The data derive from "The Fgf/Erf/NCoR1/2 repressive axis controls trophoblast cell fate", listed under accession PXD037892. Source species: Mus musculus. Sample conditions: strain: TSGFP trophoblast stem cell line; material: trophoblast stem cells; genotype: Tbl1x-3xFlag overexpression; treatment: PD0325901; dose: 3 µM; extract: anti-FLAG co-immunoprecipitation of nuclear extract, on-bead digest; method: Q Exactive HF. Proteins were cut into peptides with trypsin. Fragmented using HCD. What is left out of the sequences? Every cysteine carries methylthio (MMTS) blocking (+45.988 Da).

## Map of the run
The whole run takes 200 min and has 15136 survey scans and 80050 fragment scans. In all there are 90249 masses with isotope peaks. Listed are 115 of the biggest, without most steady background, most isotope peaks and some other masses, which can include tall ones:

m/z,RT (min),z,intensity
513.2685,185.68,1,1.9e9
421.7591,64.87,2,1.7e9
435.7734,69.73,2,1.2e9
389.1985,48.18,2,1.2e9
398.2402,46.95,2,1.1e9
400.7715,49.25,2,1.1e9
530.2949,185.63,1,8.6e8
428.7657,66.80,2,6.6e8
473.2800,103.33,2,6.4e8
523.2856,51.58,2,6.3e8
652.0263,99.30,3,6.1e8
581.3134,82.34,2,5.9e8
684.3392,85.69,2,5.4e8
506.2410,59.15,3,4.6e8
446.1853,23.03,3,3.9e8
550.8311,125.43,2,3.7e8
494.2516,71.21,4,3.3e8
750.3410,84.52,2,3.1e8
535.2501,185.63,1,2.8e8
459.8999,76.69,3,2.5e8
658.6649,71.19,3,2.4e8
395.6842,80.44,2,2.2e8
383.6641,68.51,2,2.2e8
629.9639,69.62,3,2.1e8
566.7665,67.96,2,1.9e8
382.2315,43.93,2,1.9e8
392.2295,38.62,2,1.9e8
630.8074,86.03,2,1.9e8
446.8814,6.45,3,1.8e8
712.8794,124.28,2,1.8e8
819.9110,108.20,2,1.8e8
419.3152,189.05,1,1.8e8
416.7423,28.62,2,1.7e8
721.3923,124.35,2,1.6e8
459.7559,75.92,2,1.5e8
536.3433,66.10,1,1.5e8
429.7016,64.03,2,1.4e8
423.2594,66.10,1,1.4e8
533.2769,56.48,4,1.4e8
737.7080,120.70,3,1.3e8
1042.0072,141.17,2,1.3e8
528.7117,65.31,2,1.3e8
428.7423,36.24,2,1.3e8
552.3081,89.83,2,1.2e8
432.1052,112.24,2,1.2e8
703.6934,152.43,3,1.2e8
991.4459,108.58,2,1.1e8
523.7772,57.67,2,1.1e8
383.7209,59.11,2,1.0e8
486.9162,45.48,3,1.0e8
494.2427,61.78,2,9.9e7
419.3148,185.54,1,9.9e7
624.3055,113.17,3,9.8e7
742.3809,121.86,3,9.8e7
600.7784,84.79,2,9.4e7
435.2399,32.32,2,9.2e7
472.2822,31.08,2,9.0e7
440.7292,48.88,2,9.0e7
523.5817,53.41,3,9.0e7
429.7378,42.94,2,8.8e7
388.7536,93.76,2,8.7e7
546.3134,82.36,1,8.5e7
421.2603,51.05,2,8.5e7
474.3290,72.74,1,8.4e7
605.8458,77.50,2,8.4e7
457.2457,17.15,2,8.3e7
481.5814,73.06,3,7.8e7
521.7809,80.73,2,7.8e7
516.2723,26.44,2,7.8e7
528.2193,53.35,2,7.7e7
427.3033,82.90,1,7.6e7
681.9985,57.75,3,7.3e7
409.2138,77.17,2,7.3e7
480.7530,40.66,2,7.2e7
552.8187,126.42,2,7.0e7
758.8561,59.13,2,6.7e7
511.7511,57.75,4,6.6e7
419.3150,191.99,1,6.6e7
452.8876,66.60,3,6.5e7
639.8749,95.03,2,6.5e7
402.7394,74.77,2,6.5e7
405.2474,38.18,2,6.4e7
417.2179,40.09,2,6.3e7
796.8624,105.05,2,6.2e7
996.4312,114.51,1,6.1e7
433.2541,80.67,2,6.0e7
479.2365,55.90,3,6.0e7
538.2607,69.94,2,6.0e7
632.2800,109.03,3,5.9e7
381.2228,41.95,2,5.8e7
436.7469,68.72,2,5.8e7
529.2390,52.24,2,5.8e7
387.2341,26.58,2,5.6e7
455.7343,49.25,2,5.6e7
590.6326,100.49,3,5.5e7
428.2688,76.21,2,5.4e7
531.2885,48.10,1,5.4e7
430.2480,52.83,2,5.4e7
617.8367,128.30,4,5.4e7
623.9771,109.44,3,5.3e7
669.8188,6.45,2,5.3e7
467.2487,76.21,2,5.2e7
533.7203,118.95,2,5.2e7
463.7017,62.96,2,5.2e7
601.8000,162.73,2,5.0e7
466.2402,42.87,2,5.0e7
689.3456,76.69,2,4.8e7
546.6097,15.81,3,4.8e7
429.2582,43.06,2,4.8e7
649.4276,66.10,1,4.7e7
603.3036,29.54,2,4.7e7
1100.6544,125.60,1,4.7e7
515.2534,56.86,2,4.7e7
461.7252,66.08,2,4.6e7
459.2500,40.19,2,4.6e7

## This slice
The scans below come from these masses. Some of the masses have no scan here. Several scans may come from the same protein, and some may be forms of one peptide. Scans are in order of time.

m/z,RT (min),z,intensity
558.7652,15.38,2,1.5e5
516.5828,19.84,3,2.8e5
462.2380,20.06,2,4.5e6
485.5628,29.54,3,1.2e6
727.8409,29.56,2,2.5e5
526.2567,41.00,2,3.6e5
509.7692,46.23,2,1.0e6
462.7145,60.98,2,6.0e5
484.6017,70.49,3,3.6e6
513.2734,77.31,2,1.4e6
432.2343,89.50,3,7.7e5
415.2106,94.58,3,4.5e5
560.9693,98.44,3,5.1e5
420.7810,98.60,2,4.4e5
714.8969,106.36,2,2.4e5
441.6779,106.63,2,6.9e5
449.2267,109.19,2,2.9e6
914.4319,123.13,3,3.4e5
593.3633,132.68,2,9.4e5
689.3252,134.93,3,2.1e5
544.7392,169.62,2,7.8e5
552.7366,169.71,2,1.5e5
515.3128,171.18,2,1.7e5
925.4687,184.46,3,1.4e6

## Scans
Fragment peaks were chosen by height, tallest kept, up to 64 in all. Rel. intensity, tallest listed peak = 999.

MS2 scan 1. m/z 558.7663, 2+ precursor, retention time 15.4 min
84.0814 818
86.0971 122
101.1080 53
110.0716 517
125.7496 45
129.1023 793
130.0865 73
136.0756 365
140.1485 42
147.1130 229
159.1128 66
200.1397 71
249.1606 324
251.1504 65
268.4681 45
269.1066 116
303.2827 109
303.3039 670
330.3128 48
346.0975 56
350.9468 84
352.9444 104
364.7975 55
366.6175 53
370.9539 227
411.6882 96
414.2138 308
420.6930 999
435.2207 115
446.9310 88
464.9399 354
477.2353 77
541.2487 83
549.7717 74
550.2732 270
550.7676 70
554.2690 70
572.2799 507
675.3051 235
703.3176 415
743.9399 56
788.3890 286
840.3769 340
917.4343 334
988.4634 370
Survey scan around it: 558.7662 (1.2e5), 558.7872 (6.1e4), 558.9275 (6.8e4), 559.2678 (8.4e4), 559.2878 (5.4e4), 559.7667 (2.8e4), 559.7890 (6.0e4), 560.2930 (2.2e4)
Call: YLHMHSGGSK 0.99
Peaks accounted for: 84.0814 imm K-NH3; 86.0971 imm L/I; 101.1080 imm K; 110.0716 imm H; 129.1023 y1-H2O; 130.0865 y1-NH3; 136.0756 imm Y; 147.1130 y1; 249.1606 a2; 251.1504 int LH; 269.1066 int HM; 411.6882 y8-H2O(2+); 414.2138 b3; 420.6930 y8(2+); 435.2207 y5; 477.2353 y9(2+); 554.2690 y6-H2O; 572.2799 y6; 703.3176 y7; 840.3769 y8
Looks chimeric with: KAELEENQR (2+), giving 200.1397 b2; 675.3051 y5; 788.3890 y6; 917.4343 y7; 988.4634 y8

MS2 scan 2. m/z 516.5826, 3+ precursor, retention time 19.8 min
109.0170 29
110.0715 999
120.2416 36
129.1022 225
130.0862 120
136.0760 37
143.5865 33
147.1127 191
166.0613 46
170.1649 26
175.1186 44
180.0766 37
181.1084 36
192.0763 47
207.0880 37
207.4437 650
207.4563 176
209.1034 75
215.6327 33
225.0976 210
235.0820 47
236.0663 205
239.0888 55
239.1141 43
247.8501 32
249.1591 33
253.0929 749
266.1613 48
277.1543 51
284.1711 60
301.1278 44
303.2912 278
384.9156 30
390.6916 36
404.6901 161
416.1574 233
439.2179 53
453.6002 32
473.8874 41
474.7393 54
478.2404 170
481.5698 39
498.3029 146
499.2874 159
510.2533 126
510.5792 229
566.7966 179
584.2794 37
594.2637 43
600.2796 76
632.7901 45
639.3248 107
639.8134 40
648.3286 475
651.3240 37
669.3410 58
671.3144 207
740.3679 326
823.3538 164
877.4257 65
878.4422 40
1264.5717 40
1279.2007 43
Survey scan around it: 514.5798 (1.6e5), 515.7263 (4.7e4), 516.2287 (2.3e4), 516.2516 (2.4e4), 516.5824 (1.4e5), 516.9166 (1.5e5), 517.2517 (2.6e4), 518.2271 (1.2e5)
Call: DHYLAAHAEQQHK 0.99
Peaks accounted for: 110.0715 imm H; 129.1022 y1-H2O; 130.0862 y1-NH3; 136.0760 imm Y; 147.1127 y1; 181.1084 int AH-CO; 209.1034 int AH; 225.0976 a2; 235.0820 b2-H2O; 249.1591 int YL-CO; 253.0929 b2; 266.1613 y2-H2O; 277.1543 int YL; 284.1711 y2; 301.1278 int HY; 404.6901 b7(2+); 416.1574 b3; 439.2179 y7(2+); 474.7393 y8(2+); 478.2404 y12(3+); 510.2533 y9(2+); 510.5792 precursor-H2O(3+); 566.7966 y10(2+); 600.2796 b5; 632.7901 b11(2+); 639.3248 y11-H2O(2+); 639.8134 y11-NH3(2+); 648.3286 y11(2+); 651.3240 y5-H2O; 671.3144 b6; 740.3679 y6; 877.4257 y7; 1264.5717 b11

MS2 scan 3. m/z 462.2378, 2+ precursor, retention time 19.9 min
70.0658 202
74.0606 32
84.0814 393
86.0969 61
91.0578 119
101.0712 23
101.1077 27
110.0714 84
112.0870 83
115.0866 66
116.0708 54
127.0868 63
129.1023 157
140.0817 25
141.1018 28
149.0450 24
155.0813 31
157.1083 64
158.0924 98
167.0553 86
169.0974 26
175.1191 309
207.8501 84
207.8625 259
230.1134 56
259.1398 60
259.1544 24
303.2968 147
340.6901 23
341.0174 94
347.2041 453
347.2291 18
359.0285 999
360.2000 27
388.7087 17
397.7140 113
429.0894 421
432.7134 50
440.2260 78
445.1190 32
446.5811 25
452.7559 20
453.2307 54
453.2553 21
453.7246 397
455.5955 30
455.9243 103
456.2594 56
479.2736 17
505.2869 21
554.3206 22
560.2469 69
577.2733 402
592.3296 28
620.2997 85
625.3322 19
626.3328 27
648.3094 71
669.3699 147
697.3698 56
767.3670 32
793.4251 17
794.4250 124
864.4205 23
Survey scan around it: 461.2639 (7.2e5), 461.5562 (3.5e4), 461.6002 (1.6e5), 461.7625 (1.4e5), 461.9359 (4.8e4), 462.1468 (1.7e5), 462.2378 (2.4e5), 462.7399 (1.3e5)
Call: RFSADATR 0.95
Peaks accounted for: 74.0606 imm T; 112.0870 imm R-NH3; 157.1083 y1-H2O; 158.0924 y1-NH3; 175.1191 y1; 259.1398 y2-NH3; 347.2041 y3; 453.2307 precursor-H2O(2+); 453.7246 precursor-NH3(2+); 560.2469 b5-NH3; 577.2733 b5; 620.2997 y6; 648.3094 b6; 767.3670 y7

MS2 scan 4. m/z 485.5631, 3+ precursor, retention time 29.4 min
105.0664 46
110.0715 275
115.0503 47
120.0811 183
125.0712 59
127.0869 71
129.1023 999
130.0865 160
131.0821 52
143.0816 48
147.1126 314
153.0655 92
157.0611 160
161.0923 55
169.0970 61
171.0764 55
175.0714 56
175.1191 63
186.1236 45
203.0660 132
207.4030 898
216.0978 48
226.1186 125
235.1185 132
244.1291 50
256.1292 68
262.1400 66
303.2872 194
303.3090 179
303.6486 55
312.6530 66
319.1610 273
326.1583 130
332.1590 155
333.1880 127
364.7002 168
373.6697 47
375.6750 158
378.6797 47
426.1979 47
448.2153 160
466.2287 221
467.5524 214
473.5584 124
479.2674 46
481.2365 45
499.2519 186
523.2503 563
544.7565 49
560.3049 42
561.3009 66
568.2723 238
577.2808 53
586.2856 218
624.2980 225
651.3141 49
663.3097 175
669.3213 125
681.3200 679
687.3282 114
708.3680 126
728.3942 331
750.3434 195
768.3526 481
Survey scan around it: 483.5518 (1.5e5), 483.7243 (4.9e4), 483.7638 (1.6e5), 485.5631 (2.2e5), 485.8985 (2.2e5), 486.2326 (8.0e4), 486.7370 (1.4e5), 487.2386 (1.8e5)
Call: SDKPASTSGTGFGDK 0.99
Peaks accounted for: 120.0811 imm F; 129.1023 y1-H2O; 130.0865 y1-NH3; 147.1126 y1; 169.0970 int PA; 175.0714 a2; 203.0660 b2; 216.0978 int GTG; 244.1291 y2-H2O; 256.1292 int PAS; 262.1400 y2; 303.6486 y6-H2O(2+); 312.6530 y6(2+); 319.1610 y3; 332.1590 y7-H2O(2+); 375.6750 y8-H2O(2+); 378.6797 b8-H2O(2+); 426.1979 y9-H2O(2+); 448.2153 y4-H2O; 466.2287 y4; 481.2365 b5-H2O; 499.2519 b5; 523.2503 y5; 568.2723 b6-H2O; 586.2856 b6; 624.2980 y6; 663.3097 y7-H2O; 669.3213 b7-H2O; 681.3200 y7; 687.3282 b7; 750.3434 y8-H2O; 768.3526 y8

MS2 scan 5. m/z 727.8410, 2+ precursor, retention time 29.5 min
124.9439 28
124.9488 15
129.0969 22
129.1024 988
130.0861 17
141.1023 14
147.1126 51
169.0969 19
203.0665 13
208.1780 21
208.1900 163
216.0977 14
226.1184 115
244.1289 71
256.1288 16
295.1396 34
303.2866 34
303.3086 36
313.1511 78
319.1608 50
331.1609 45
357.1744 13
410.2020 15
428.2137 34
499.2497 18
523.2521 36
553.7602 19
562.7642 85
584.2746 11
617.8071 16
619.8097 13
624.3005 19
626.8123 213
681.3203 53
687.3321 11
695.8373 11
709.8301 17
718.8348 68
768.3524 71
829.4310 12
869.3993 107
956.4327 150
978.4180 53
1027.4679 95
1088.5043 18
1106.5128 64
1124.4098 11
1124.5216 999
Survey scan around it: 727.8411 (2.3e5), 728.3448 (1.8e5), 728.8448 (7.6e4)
Same neutral mass as scan 4, at another charge and at about the same time. The peaks in common include that scan's b5, b7, y1, y3, y5, y6, y7 and y8.
Call: SDKPASTSGTGFGDK 0.99
Peaks accounted for: 129.1024 y1-H2O; 130.0861 y1-NH3; 141.1023 int PA-CO; 147.1126 y1; 169.0969 int PA; 203.0665 b2; 216.0977 int GTG; 244.1289 y2-H2O; 256.1288 int PAS; 313.1511 b3-H2O; 319.1608 y3; 331.1609 b3; 357.1744 int PAST; 410.2020 b4-H2O; 428.2137 b4; 499.2497 b5; 523.2521 y5; 553.7602 y12-H2O(2+); 562.7642 y12(2+); 617.8071 y13-H2O(2+); 624.3005 y6; 626.8123 y13(2+); 681.3203 y7; 687.3321 b7; 718.8348 precursor-H2O(2+); 768.3524 y8; 869.3993 y9; 956.4327 y10; 1027.4679 y11; 1106.5128 y12-H2O; 1124.5216 y12

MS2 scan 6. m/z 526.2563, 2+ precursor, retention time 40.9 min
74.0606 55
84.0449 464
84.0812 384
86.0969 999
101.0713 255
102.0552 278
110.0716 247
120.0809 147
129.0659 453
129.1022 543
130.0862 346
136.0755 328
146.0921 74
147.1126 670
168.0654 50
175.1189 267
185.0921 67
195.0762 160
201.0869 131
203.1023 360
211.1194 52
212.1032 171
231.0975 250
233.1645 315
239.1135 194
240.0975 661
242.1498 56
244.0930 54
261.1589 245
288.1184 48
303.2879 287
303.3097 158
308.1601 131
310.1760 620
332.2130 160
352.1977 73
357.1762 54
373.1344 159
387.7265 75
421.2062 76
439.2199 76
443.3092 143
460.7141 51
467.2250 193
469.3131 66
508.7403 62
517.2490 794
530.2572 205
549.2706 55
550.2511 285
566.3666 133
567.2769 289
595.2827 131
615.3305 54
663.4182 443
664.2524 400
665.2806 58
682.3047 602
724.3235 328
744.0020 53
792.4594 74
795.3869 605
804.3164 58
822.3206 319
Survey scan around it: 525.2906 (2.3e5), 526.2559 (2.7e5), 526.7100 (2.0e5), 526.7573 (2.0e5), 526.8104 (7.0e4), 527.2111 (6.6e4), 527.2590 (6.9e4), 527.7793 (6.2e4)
Call: QQLDQEYK 0.99
Peaks accounted for: 84.0449 imm E-H2O; 84.0812 imm K-NH3; 86.0969 imm L/I; 101.0713 a1; 102.0552 imm E; 129.1022 y1-H2O; 130.0862 y1-NH3; 136.0755 imm Y; 147.1126 y1; 239.1135 b2-H2O; 240.0975 b2-NH3; 242.1498 int QL; 244.0930 int DQ; 310.1760 y2; 352.1977 b3-H2O; 357.1762 int QLD; 373.1344 int DQE; 421.2062 y3-H2O; 439.2199 y3; 467.2250 b4-H2O; 517.2490 precursor-H2O(2+); 549.2706 y4-H2O; 550.2511 y4-NH3; 567.2769 y4; 595.2827 b5-H2O; 665.2806 y5-NH3; 682.3047 y5; 724.3235 b6-H2O; 795.3869 y6

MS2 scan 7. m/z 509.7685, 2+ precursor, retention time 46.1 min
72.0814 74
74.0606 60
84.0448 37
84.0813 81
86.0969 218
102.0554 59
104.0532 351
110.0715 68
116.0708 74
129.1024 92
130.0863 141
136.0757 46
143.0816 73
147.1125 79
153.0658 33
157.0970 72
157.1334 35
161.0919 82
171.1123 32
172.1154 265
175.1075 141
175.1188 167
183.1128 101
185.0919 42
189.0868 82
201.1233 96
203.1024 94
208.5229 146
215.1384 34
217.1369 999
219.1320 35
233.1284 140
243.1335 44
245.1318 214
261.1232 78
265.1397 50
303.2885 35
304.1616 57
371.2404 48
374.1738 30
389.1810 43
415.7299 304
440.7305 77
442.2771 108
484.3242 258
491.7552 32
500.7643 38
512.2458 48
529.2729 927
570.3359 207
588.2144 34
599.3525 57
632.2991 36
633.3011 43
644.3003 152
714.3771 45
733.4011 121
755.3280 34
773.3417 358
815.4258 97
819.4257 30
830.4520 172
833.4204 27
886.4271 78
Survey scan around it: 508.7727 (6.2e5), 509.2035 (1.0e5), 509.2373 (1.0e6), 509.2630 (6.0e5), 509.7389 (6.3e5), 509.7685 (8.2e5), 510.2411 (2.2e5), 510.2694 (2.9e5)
Call: STPYQAPVR 0.99
Peaks accounted for: 72.0814 imm V; 74.0606 imm T; 84.0448 imm Q-NH3; 136.0757 imm Y; 161.0919 a2; 175.1188 y1; 189.0868 b2; 371.2404 y3; 415.7299 y7(2+); 442.2771 y4; 500.7643 precursor-H2O(2+); 570.3359 y5; 733.4011 y6; 830.4520 y7
Looks chimeric with: MLEDPQER (2+), giving 245.1318 b2; 304.1616 y2; 374.1738 b3; 529.2729 y4; 644.3003 y5; 773.3417 y6; 886.4271 y7

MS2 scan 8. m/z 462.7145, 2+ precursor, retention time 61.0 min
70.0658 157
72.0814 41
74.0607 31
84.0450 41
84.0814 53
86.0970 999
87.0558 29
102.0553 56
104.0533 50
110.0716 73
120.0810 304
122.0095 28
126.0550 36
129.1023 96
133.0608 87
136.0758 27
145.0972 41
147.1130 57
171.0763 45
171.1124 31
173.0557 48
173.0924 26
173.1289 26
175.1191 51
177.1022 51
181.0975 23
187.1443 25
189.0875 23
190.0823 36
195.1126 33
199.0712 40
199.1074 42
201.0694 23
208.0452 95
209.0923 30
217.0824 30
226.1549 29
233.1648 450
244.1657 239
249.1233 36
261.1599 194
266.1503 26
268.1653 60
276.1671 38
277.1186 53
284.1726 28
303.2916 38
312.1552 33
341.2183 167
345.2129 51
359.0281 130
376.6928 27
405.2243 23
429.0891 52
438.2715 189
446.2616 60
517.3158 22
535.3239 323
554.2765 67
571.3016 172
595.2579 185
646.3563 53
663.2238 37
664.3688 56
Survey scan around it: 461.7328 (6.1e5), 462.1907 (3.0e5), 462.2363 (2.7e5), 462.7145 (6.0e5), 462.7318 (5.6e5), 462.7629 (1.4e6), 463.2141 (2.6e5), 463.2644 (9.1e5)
Call: ESICTTPK 0.90
Peaks accounted for: 70.0658 imm P; 74.0607 imm T; 84.0450 imm E-H2O; 84.0814 imm K-NH3; 86.0970 imm L/I; 102.0553 a1; 129.1023 y1-H2O; 147.1130 y1; 189.0875 a2; 199.0712 b2-H2O; 217.0824 b2; 226.1549 y2-H2O; 244.1657 y2; 312.1552 b3-H2O; 345.2129 y3; 446.2616 y4; 595.2579 y5
Looks chimeric with: IFEPPPPK (2+), giving 261.1599 b2; 341.2183 y3; 438.2715 y4; 535.3239 y5; 664.3688 y6

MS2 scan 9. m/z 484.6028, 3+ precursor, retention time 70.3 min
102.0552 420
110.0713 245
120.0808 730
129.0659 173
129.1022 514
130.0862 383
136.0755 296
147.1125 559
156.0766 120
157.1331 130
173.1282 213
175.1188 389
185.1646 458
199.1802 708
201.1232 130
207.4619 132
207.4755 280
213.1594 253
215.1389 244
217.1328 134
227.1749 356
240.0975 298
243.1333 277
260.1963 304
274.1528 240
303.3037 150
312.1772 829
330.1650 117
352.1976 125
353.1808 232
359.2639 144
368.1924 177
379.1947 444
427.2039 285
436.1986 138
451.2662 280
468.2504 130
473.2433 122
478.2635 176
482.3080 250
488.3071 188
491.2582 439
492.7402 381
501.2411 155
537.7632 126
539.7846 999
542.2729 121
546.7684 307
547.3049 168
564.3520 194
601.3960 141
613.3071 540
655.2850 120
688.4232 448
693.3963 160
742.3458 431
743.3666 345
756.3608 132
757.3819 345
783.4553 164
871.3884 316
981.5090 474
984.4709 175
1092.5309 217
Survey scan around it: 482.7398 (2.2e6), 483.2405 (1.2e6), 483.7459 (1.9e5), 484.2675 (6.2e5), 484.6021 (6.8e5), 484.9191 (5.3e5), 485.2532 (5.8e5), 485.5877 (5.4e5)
Call: RKFDSESLEVLK selected as M+1 0.99
Peaks accounted for: 102.0552 imm E; 120.0808 imm F; 129.1022 y1-H2O; 130.0862 y1-NH3; 147.1125 y1; 260.1963 y2; 274.1528 b4(2+); 330.1650 int ESL; 359.2639 y3; 473.2433 b8-H2O(2+); 478.2635 precursor-H2O(3+); 488.3071 y4; 537.7632 b9-H2O(2+); 546.7684 b9(2+); 601.3960 y5; 688.4232 y6; 1092.5309 b9

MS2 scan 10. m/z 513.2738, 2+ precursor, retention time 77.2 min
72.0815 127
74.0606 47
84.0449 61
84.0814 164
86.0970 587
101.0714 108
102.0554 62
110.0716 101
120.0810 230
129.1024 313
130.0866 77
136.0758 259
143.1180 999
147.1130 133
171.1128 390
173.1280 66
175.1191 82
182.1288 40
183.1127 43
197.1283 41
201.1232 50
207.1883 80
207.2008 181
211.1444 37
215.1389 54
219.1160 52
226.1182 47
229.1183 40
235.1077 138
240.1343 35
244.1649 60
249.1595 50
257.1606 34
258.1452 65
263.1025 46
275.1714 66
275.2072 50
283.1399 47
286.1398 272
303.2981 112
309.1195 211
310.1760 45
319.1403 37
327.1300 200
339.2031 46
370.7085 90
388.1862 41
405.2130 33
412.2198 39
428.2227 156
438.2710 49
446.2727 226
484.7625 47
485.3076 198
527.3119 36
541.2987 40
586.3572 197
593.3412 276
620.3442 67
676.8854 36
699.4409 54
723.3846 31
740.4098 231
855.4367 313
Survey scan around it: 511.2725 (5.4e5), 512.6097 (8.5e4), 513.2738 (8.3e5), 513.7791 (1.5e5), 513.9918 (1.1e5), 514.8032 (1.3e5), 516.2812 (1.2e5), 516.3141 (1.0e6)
Call: GLDFFGNKK 0.99
Peaks accounted for: 84.0814 imm K-NH3; 86.0970 imm L/I; 120.0810 imm F; 129.1024 y1-H2O; 130.0866 y1-NH3; 143.1180 a2; 147.1130 y1; 171.1128 b2; 201.1232 int LD-CO; 229.1183 int LD; 235.1077 int DF-CO; 258.1452 a3; 263.1025 int DF; 275.2072 y2; 286.1398 b3; 319.1403 int FGN; 370.7085 y6(2+); 428.2227 y7(2+); 446.2727 y4; 484.7625 y8(2+); 593.3412 y5; 723.3846 y6-NH3; 740.4098 y6; 855.4367 y7

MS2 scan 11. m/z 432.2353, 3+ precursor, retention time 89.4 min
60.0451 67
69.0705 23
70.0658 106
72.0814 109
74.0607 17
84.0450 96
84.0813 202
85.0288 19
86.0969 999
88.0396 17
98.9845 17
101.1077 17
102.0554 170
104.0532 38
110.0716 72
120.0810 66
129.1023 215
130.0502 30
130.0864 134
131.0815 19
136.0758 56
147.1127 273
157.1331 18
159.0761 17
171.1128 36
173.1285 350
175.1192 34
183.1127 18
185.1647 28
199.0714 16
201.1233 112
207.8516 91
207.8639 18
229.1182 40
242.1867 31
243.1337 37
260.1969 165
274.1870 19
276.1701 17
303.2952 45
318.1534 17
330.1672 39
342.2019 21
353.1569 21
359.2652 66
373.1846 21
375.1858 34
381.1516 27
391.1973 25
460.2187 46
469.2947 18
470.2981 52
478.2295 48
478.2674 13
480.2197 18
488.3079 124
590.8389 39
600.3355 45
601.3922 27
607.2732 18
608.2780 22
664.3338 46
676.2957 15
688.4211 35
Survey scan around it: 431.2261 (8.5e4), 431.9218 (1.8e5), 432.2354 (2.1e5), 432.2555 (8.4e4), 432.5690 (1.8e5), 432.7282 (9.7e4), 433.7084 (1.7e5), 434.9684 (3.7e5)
Call: KFDSESLEVLK 0.99
Peaks accounted for: 60.0451 imm S; 72.0814 imm V; 74.0607 y1(2+); 84.0450 imm E-H2O; 84.0813 imm K-NH3; 86.0969 imm L/I; 88.0396 imm D; 101.1077 a1; 102.0554 imm E; 120.0810 imm F; 129.1023 y1-H2O; 130.0864 y1-NH3; 147.1127 y1; 173.1285 int SL-CO; 183.1127 int SL-H2O; 201.1233 int SL; 229.1182 int EV; 242.1867 y2-H2O; 243.1337 int LE; 260.1969 y2; 276.1701 b2; 330.1672 int ESL; 342.2019 int LEV; 359.2652 y3; 373.1846 b3-H2O; 391.1973 b3; 460.2187 b4-H2O; 470.2981 y4-H2O; 478.2295 b4; 488.3079 y4; 601.3922 y5; 607.2732 b5; 676.2957 b6-H2O; 688.4211 y6

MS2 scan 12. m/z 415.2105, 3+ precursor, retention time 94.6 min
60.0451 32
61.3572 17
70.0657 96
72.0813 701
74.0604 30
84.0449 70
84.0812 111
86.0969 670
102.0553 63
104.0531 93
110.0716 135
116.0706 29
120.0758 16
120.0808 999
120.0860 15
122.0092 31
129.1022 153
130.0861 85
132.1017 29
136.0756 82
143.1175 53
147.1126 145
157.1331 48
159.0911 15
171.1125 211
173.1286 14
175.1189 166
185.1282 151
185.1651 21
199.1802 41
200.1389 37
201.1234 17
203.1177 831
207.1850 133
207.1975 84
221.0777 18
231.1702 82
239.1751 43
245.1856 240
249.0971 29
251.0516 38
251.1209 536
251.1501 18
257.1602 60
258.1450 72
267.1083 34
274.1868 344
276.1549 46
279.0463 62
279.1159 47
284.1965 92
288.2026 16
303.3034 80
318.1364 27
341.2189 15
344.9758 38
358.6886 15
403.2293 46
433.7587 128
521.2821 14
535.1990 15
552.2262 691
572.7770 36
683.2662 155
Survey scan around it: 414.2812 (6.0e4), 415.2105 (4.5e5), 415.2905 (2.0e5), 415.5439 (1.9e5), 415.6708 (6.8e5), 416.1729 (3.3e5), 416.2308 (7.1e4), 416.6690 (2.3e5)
Call: VCEHLNLLEK 0.90
Peaks accounted for: 72.0813 imm V; 74.0604 y1(2+); 84.0449 imm E-H2O; 84.0812 imm K-NH3; 86.0969 imm L/I; 102.0553 imm E; 110.0716 imm H; 129.1022 y1-H2O; 130.0861 y1-NH3; 147.1126 y1; 221.0777 a2; 258.1450 y2-H2O; 276.1549 y2; 341.2189 int LNL; 433.7587 y7(2+); 572.7770 y9(2+)

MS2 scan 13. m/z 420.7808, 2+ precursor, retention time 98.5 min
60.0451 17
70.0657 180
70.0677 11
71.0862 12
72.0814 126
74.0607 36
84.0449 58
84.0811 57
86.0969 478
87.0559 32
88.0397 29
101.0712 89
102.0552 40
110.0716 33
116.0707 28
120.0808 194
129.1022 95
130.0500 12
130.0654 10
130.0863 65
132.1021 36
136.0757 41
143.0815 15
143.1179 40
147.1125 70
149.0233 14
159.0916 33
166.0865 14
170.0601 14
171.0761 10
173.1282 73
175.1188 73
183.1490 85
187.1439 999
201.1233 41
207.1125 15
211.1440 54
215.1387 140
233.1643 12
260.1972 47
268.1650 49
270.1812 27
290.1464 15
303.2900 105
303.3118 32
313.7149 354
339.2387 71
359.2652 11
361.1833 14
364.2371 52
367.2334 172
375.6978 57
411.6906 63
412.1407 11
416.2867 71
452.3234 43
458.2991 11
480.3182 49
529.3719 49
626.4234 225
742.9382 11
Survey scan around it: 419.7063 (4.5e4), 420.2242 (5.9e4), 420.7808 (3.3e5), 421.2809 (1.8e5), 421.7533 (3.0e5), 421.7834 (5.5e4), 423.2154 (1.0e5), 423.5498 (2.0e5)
Call: TLPLGVLK 0.99
Peaks accounted for: 70.0657 imm P; 72.0814 imm V; 74.0607 a1; 84.0811 imm K-NH3; 86.0969 imm L/I; 129.1022 y1-H2O; 130.0863 y1-NH3; 147.1125 y1; 183.1490 int LP-CO; 187.1439 a2; 211.1440 int LP; 215.1387 b2; 260.1972 y2; 268.1650 int PLG; 270.1812 int LGV; 313.7149 y6(2+); 359.2652 y3; 367.2334 int PLGV; 416.2867 y4; 480.3182 int PLGVL; 529.3719 y5; 626.4234 y6

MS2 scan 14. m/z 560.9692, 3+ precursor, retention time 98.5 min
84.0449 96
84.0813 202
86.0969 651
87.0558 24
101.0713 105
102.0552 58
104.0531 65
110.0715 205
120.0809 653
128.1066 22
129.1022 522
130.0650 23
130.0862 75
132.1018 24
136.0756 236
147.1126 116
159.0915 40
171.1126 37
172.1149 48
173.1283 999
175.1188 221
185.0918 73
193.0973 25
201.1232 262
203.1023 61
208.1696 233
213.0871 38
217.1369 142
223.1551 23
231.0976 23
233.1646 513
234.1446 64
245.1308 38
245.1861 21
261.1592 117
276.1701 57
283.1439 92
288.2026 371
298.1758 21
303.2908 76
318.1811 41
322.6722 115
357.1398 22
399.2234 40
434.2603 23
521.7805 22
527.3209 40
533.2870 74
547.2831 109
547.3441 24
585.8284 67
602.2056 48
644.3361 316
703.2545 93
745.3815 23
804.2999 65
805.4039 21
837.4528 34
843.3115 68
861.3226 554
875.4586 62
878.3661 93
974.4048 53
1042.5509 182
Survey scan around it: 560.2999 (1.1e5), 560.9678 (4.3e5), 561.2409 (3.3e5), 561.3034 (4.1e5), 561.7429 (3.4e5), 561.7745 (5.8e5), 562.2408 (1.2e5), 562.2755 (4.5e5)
Call: TVYFKPSLTPSGDLR 0.99
Peaks accounted for: 84.0813 imm K-NH3; 86.0969 imm L/I; 120.0809 imm F; 136.0756 imm Y; 173.1283 a2; 175.1188 y1; 185.0918 int PS; 201.1232 b2; 276.1701 int FK; 288.2026 y2; 298.1758 int PSL; 322.6722 y6(2+); 357.1398 int PSGD; 399.2234 int PSLT; 521.7805 y10(2+); 547.2831 y5; 585.8284 y11(2+); 644.3361 y6; 745.3815 y7; 1042.5509 y10
Looks chimeric with: FLGTTCYDR (2+), giving 261.1592 b2; 318.1811 b3; 602.2056 y4; 703.2545 y5; 804.2999 y6; 861.3226 y7; 974.4048 y8

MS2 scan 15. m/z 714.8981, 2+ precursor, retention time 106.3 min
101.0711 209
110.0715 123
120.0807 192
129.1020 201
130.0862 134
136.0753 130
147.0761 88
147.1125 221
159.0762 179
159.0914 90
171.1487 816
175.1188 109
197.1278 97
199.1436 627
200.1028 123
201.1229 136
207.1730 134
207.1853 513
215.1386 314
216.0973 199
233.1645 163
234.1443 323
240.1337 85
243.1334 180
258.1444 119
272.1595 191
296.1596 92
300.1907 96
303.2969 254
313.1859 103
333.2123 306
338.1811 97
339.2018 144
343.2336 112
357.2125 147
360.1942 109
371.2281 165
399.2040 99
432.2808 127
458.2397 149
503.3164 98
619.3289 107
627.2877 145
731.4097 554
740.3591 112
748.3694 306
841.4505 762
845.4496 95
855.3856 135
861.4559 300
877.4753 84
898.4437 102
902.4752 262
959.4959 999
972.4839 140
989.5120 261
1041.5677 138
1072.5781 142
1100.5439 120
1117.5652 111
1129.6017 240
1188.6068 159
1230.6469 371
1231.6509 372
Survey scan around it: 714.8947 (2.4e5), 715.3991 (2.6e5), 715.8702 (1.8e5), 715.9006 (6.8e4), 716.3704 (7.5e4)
Call: VVTGLGGNPMAVVSK 0.99
Peaks accounted for: 129.1020 y1-H2O; 130.0862 y1-NH3; 147.1125 y1; 159.0762 int TG; 171.1487 a2; 199.1436 b2; 201.1229 int VT; 234.1443 y2; 240.1337 int VTG-H2O; 258.1444 int VTG; 272.1595 int TGL; 300.1907 b3; 333.2123 y3; 339.2018 b4-H2O; 357.2125 b4; 371.2281 int VTGL; 399.2040 int PMAV; 432.2808 y4; 503.3164 y5; 731.4097 y7; 845.4496 y8; 902.4752 y9; 959.4959 y10; 1072.5781 y11; 1129.6017 y12; 1230.6469 y13; 1231.6509 y13 M+1

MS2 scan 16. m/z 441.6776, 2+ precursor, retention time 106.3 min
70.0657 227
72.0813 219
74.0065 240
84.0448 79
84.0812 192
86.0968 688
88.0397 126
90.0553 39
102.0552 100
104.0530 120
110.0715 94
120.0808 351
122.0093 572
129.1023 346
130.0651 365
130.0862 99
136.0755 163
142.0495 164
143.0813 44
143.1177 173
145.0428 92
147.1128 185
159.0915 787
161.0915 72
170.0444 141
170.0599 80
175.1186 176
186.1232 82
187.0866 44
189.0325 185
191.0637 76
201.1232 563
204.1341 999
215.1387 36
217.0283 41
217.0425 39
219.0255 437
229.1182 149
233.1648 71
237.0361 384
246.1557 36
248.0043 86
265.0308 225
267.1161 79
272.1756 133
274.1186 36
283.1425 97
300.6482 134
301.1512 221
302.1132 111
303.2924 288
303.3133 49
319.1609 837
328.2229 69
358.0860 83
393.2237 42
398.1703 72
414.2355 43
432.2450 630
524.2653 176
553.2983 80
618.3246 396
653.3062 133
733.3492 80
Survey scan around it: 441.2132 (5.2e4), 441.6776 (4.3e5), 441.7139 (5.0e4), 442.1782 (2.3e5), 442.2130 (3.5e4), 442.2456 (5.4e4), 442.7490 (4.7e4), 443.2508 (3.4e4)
Call: CDWLDGK 0.99
Peaks accounted for: 84.0812 imm K-NH3; 86.0968 imm L/I; 88.0397 imm D; 122.0093 a1; 129.1023 y1-H2O; 130.0862 y1-NH3; 147.1128 y1; 159.0915 imm W; 186.1232 y2-H2O; 201.1232 int LD-CO; 204.1341 y2; 229.1182 int LD; 237.0361 a2; 265.0308 b2; 274.1186 int DW-CO; 301.1512 y3-H2O; 302.1132 int DW; 319.1609 y3; 414.2355 y4-H2O; 432.2450 y4; 618.3246 y5; 733.3492 y6

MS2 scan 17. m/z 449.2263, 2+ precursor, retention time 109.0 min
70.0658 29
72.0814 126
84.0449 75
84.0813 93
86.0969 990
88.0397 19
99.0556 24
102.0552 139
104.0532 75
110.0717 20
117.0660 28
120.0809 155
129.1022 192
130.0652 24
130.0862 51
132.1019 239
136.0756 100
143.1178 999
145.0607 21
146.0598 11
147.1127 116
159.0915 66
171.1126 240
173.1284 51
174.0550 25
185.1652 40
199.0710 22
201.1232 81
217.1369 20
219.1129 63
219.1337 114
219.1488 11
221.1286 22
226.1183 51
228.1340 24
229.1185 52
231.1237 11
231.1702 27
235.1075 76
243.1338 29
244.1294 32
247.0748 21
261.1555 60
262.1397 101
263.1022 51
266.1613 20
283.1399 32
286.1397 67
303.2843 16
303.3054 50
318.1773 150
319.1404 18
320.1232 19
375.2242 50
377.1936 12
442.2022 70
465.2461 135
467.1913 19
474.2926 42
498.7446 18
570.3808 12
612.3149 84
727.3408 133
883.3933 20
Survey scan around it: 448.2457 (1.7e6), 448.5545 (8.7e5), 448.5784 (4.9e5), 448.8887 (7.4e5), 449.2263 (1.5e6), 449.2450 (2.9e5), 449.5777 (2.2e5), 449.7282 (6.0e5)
Compared with scan 10, the neutral mass is about 128.10 Da lighter. The peaks in common include that scan's b2, b3 and y1. Moved by the same mass: scan 10's y4 to 318.1773 (y3 here), y5 to 465.2461 (y4 here), y6 to 612.3149 (y5 here), y7 to 727.3408 (y6 here).
Call: GLDFFGNK 0.99
Peaks accounted for: 84.0813 imm K-NH3; 86.0969 imm L/I; 88.0397 imm D; 120.0809 imm F; 129.1022 y1-H2O; 130.0862 y1-NH3; 143.1178 a2; 147.1127 y1; 171.1126 b2; 201.1232 int LD-CO; 229.1185 int LD; 235.1075 int DF-CO; 244.1294 y2-NH3; 261.1555 y2; 263.1022 int DF; 286.1397 b3; 318.1773 y3; 319.1404 int FGN; 465.2461 y4; 467.1913 int DFFG; 612.3149 y5; 727.3408 y6

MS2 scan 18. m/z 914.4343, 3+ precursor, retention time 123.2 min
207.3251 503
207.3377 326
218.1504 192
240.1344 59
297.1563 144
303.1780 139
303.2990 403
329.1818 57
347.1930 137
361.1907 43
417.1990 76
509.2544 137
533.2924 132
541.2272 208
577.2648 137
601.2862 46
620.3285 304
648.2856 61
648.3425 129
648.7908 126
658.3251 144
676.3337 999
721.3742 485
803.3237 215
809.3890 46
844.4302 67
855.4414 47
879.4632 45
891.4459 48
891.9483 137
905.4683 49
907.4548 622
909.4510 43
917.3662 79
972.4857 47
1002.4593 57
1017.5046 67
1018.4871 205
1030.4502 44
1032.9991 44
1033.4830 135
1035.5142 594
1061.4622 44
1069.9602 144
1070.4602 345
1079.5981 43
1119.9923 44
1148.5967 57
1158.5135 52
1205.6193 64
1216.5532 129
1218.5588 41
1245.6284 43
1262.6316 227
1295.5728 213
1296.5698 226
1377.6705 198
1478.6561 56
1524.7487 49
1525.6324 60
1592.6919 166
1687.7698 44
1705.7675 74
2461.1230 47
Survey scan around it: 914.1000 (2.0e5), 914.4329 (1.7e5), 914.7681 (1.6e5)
Call: KMTSEVPAQEDFDGGIQWTSSVEAK selected as M+1 0.99
Peaks accounted for: 218.1504 y2; 297.1563 int PAQ; 329.1818 y3-H2O; 347.1930 y3; 361.1907 b3; 417.1990 int TSEV; 509.2544 y9-H2O(2+); 533.2924 y5; 541.2272 int PAQED; 577.2648 b5; 620.3285 y6; 648.3425 a6; 658.3251 b6-H2O; 676.3337 b6; 721.3742 y7; 844.4302 b8; 907.4548 y8; 972.4857 b9; 1017.5046 y9-H2O; 1018.4871 y9-NH3; 1035.5142 y9; 1148.5967 y10; 1205.6193 y11; 1216.5532 b11; 1245.6284 y12-NH3; 1262.6316 y12; 1377.6705 y13; 1478.6561 b13; 1524.7487 y14; 1592.6919 b15; 1687.7698 b16-H2O; 1705.7675 b16

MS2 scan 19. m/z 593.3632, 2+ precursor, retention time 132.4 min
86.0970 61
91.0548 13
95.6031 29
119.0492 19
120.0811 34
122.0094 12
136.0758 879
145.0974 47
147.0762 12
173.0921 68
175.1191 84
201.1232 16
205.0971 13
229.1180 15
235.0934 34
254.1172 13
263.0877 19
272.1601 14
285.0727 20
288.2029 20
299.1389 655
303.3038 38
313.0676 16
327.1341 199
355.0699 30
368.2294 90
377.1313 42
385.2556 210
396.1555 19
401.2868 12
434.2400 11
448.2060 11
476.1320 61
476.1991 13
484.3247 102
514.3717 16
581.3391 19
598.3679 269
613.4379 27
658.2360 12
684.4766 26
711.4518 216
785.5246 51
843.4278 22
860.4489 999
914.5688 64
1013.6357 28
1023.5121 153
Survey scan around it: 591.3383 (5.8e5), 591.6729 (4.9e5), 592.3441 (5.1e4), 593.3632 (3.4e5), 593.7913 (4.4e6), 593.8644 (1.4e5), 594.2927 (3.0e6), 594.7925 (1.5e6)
Call: TAVETAVLLLR 0.90
Peaks accounted for: 86.0970 imm L/I; 145.0974 a2; 173.0921 b2; 175.1191 y1; 272.1601 b3; 288.2029 y2; 401.2868 y3; 514.3717 y4; 613.4379 y5; 684.4766 y6; 785.5246 y7; 914.5688 y8; 1013.6357 y9
Looks chimeric with: YYCLNVPLR (2+), giving 327.1341 b2; 385.2556 y3; 476.1320 b3; 484.3247 y4; 598.3679 y5; 711.4518 y6; 860.4489 y7; 1023.5121 y8

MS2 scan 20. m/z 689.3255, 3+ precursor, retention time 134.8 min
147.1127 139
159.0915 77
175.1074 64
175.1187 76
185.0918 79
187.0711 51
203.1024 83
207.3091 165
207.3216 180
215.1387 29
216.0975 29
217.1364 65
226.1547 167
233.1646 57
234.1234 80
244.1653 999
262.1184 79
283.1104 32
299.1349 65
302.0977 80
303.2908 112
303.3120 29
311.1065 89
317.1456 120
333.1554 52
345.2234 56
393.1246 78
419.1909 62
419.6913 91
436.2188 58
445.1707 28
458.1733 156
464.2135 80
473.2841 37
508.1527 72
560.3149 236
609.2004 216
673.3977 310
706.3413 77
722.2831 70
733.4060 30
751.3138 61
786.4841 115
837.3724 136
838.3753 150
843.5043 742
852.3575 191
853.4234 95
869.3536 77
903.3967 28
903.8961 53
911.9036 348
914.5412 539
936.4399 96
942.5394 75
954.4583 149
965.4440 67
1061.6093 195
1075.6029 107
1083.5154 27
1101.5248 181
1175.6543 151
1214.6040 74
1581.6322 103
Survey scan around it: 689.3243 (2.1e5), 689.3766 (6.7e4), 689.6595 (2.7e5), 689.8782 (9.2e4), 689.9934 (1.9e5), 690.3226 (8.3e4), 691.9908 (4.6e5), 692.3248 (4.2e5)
Call: KIGDEYFTFITDCKDPK 0.99
Peaks accounted for: 147.1127 y1; 226.1547 y2-H2O; 244.1653 y2; 302.0977 int GDE; 393.1246 int DCK; 508.1527 int DCKD; 706.3413 b6; 751.3138 y6; 852.3575 y7; 903.3967 b15-NH3(2+); 903.8961 y15-H2O(2+); 911.9036 b15(2+); 936.4399 b8-H2O; 954.4583 b8; 965.4440 y8; 1083.5154 b9-H2O; 1101.5248 b9; 1214.6040 b10
Looks chimeric with: TTNFAGILSQGLR (2+), giving 175.1187 y1; 203.1024 b2; 317.1456 b3; 345.2234 y3; 464.2135 b4; 473.2841 y4; 560.3149 y5; 673.3977 y6; 786.4841 y7; 843.5043 y8; 914.5412 y9; 1061.6093 y10; 1175.6543 y11

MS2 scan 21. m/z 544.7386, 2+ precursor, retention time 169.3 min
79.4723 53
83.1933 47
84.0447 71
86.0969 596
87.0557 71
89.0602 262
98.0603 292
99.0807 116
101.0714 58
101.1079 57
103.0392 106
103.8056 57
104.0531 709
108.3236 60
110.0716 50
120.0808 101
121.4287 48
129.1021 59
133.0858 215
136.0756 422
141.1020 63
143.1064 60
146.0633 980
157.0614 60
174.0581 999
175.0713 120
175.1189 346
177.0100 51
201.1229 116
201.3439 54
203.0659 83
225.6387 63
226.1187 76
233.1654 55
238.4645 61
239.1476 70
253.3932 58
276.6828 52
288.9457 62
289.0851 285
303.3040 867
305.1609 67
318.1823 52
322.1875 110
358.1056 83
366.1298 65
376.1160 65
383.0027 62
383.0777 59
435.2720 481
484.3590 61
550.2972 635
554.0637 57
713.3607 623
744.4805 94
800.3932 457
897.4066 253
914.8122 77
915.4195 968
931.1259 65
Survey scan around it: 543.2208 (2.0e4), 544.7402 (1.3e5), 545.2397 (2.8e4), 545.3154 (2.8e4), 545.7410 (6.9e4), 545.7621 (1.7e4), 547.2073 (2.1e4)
Call: (ac)-MDSYDLFR 0.99
Peaks accounted for: 86.0969 imm L/I; 104.0531 imm M; 120.0808 imm F; 136.0756 imm Y; 146.0633 a1; 174.0581 b1; 175.0713 int DS-CO; 175.1189 y1; 203.0659 int DS; 289.0851 b2; 305.1609 y2-NH3; 322.1875 y2; 358.1056 b3-H2O; 366.1298 int DSY; 376.1160 b3; 435.2720 y3; 550.2972 y4; 713.3607 y5; 800.3932 y6; 897.4066 y7-H2O; 915.4195 y7

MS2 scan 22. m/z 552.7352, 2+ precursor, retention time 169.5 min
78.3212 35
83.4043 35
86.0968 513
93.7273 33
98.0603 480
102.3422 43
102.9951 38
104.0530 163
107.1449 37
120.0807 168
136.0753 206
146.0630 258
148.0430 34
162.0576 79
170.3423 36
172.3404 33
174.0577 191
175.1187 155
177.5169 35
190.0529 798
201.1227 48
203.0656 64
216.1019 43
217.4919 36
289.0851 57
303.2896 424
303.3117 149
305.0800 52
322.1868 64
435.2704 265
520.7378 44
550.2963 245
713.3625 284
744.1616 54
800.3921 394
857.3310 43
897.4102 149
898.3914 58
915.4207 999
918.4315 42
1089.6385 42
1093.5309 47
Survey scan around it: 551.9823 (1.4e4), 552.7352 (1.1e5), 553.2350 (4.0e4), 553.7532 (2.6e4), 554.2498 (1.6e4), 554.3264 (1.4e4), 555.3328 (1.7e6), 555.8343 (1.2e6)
Relative to scan 21, the neutral mass is about 15.99 Da heavier. Shared peaks include that scan's y1, y2, y3, y4, y5, y6 and y7. Moved by the same mass: scan 21's b1 to 190.0529, b2 to 305.0800.
Call: (ac)-M(ox)DSYDLFR 0.99
Peaks accounted for: 86.0968 imm L/I; 104.0530 imm M; 120.0807 imm F; 136.0753 imm Y; 162.0576 a1; 175.1187 y1; 190.0529 b1; 203.0656 int DS; 305.0800 b2; 322.1868 y2; 435.2704 y3; 520.7378 precursor-CH4SO(2+); 550.2963 y4; 713.3625 y5; 800.3921 y6; 897.4102 y7-H2O; 898.3914 y7-NH3; 915.4207 y7

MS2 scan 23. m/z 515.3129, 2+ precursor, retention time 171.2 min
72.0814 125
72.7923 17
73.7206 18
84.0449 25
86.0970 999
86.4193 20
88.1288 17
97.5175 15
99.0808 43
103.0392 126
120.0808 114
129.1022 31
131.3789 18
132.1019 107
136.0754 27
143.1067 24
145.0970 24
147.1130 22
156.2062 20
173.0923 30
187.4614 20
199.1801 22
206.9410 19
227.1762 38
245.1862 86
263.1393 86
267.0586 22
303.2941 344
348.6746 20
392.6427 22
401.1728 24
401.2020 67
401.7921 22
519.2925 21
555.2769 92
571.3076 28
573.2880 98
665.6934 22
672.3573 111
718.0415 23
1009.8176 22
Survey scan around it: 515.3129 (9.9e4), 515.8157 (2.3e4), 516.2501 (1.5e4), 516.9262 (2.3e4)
Relative to scan 19, the neutral mass is about 156.10 Da lighter. The peaks in common include scan 19's b2. Shifted by that mass: that scan's y2 to 132.1019 (y1 here), y3 to 245.1862 (y2 here).
Call: TAVETAVLLL 0.99
Peaks accounted for: 72.0814 imm V; 84.0449 imm E-H2O; 86.0970 imm L/I; 132.1019 y1; 145.0970 a2; 173.0923 b2; 227.1762 y2-H2O; 245.1862 y2; 401.2020 b4; 555.2769 b6-H2O; 573.2880 b6; 672.3573 b7

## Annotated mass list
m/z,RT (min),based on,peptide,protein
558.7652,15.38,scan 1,YLHMHSGGSK,Ccnt2
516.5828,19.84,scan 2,DHYLAAHAEQQHK,Ccnt2
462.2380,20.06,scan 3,RFSADATR,Ddx52
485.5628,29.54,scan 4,SDKPASTSGTGFGDK,Nup153
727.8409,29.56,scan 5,SDKPASTSGTGFGDK,Nup153
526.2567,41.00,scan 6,QQLDQEYK,Ddx52
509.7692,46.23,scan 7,STPYQAPVR,Nup153
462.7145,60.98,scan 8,ESICTTPK,Ddx52
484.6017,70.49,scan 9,RKFDSESLEVLK selected as M+1,Ddx52
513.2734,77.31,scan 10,GLDFFGNKK,Ddx52
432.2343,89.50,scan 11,KFDSESLEVLK,Ddx52
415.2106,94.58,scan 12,VCEHLNLLEK,Epb41l2 (or a close relative)
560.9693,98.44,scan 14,TVYFKPSLTPSGDLR,Nup153
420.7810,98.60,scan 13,TLPLGVLK,Kdm1a
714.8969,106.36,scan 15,VVTGLGGNPMAVVSK,Kdm1a
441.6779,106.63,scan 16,CDWLDGK,Ppih
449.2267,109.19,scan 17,GLDFFGNK,Ddx52
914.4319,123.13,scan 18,KMTSEVPAQEDFDGGIQWTSSVEAK selected as M+1,Ddx52
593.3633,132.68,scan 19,TAVETAVLLLR,Cct3
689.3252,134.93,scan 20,KIGDEYFTFITDCKDPK,Cct3
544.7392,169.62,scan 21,(ac)-MDSYDLFR,Ddx52
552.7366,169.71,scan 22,(ac)-M(ox)DSYDLFR,Ddx52
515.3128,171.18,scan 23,TAVETAVLLL,Cct3
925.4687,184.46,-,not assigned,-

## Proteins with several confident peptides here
- Scans 1 and 2: 2 peptides of Cyclin-T2 (Ccnt2, Q7TQK0). These scans cover residues 451-463 and 574-583 of its 723 residues.
- Scans 3, 6, 8, 9, 10, 11, 17, 18, 21 and 22: 9 peptides of Probable ATP-dependent RNA helicase DDX52 (Ddx52, Q8K301). These scans cover residues 1-8, 20-27, 33-53, 92-116, 165-172 and 565-572 of its 598 residues.
- Scans 4, 5, 7 and 14: 3 peptides of Nuclear pore complex protein Nup153 (Nup153, E9Q3G8). These scans cover residues 281-289, 381-395 and 699-713 of its 1462 residues.
- Scans 13 and 15: 2 peptides of Lysine-specific histone demethylase 1A (Kdm1a, Q6ZQ88). These scans cover residues 334-348 and 625-632 of its 853 residues.
- Scans 19, 20 and 23: 3 peptides of T-complex protein 1 subunit gamma (Cct3, P80318). These scans cover residues 354-370 and 508-518 of its 545 residues.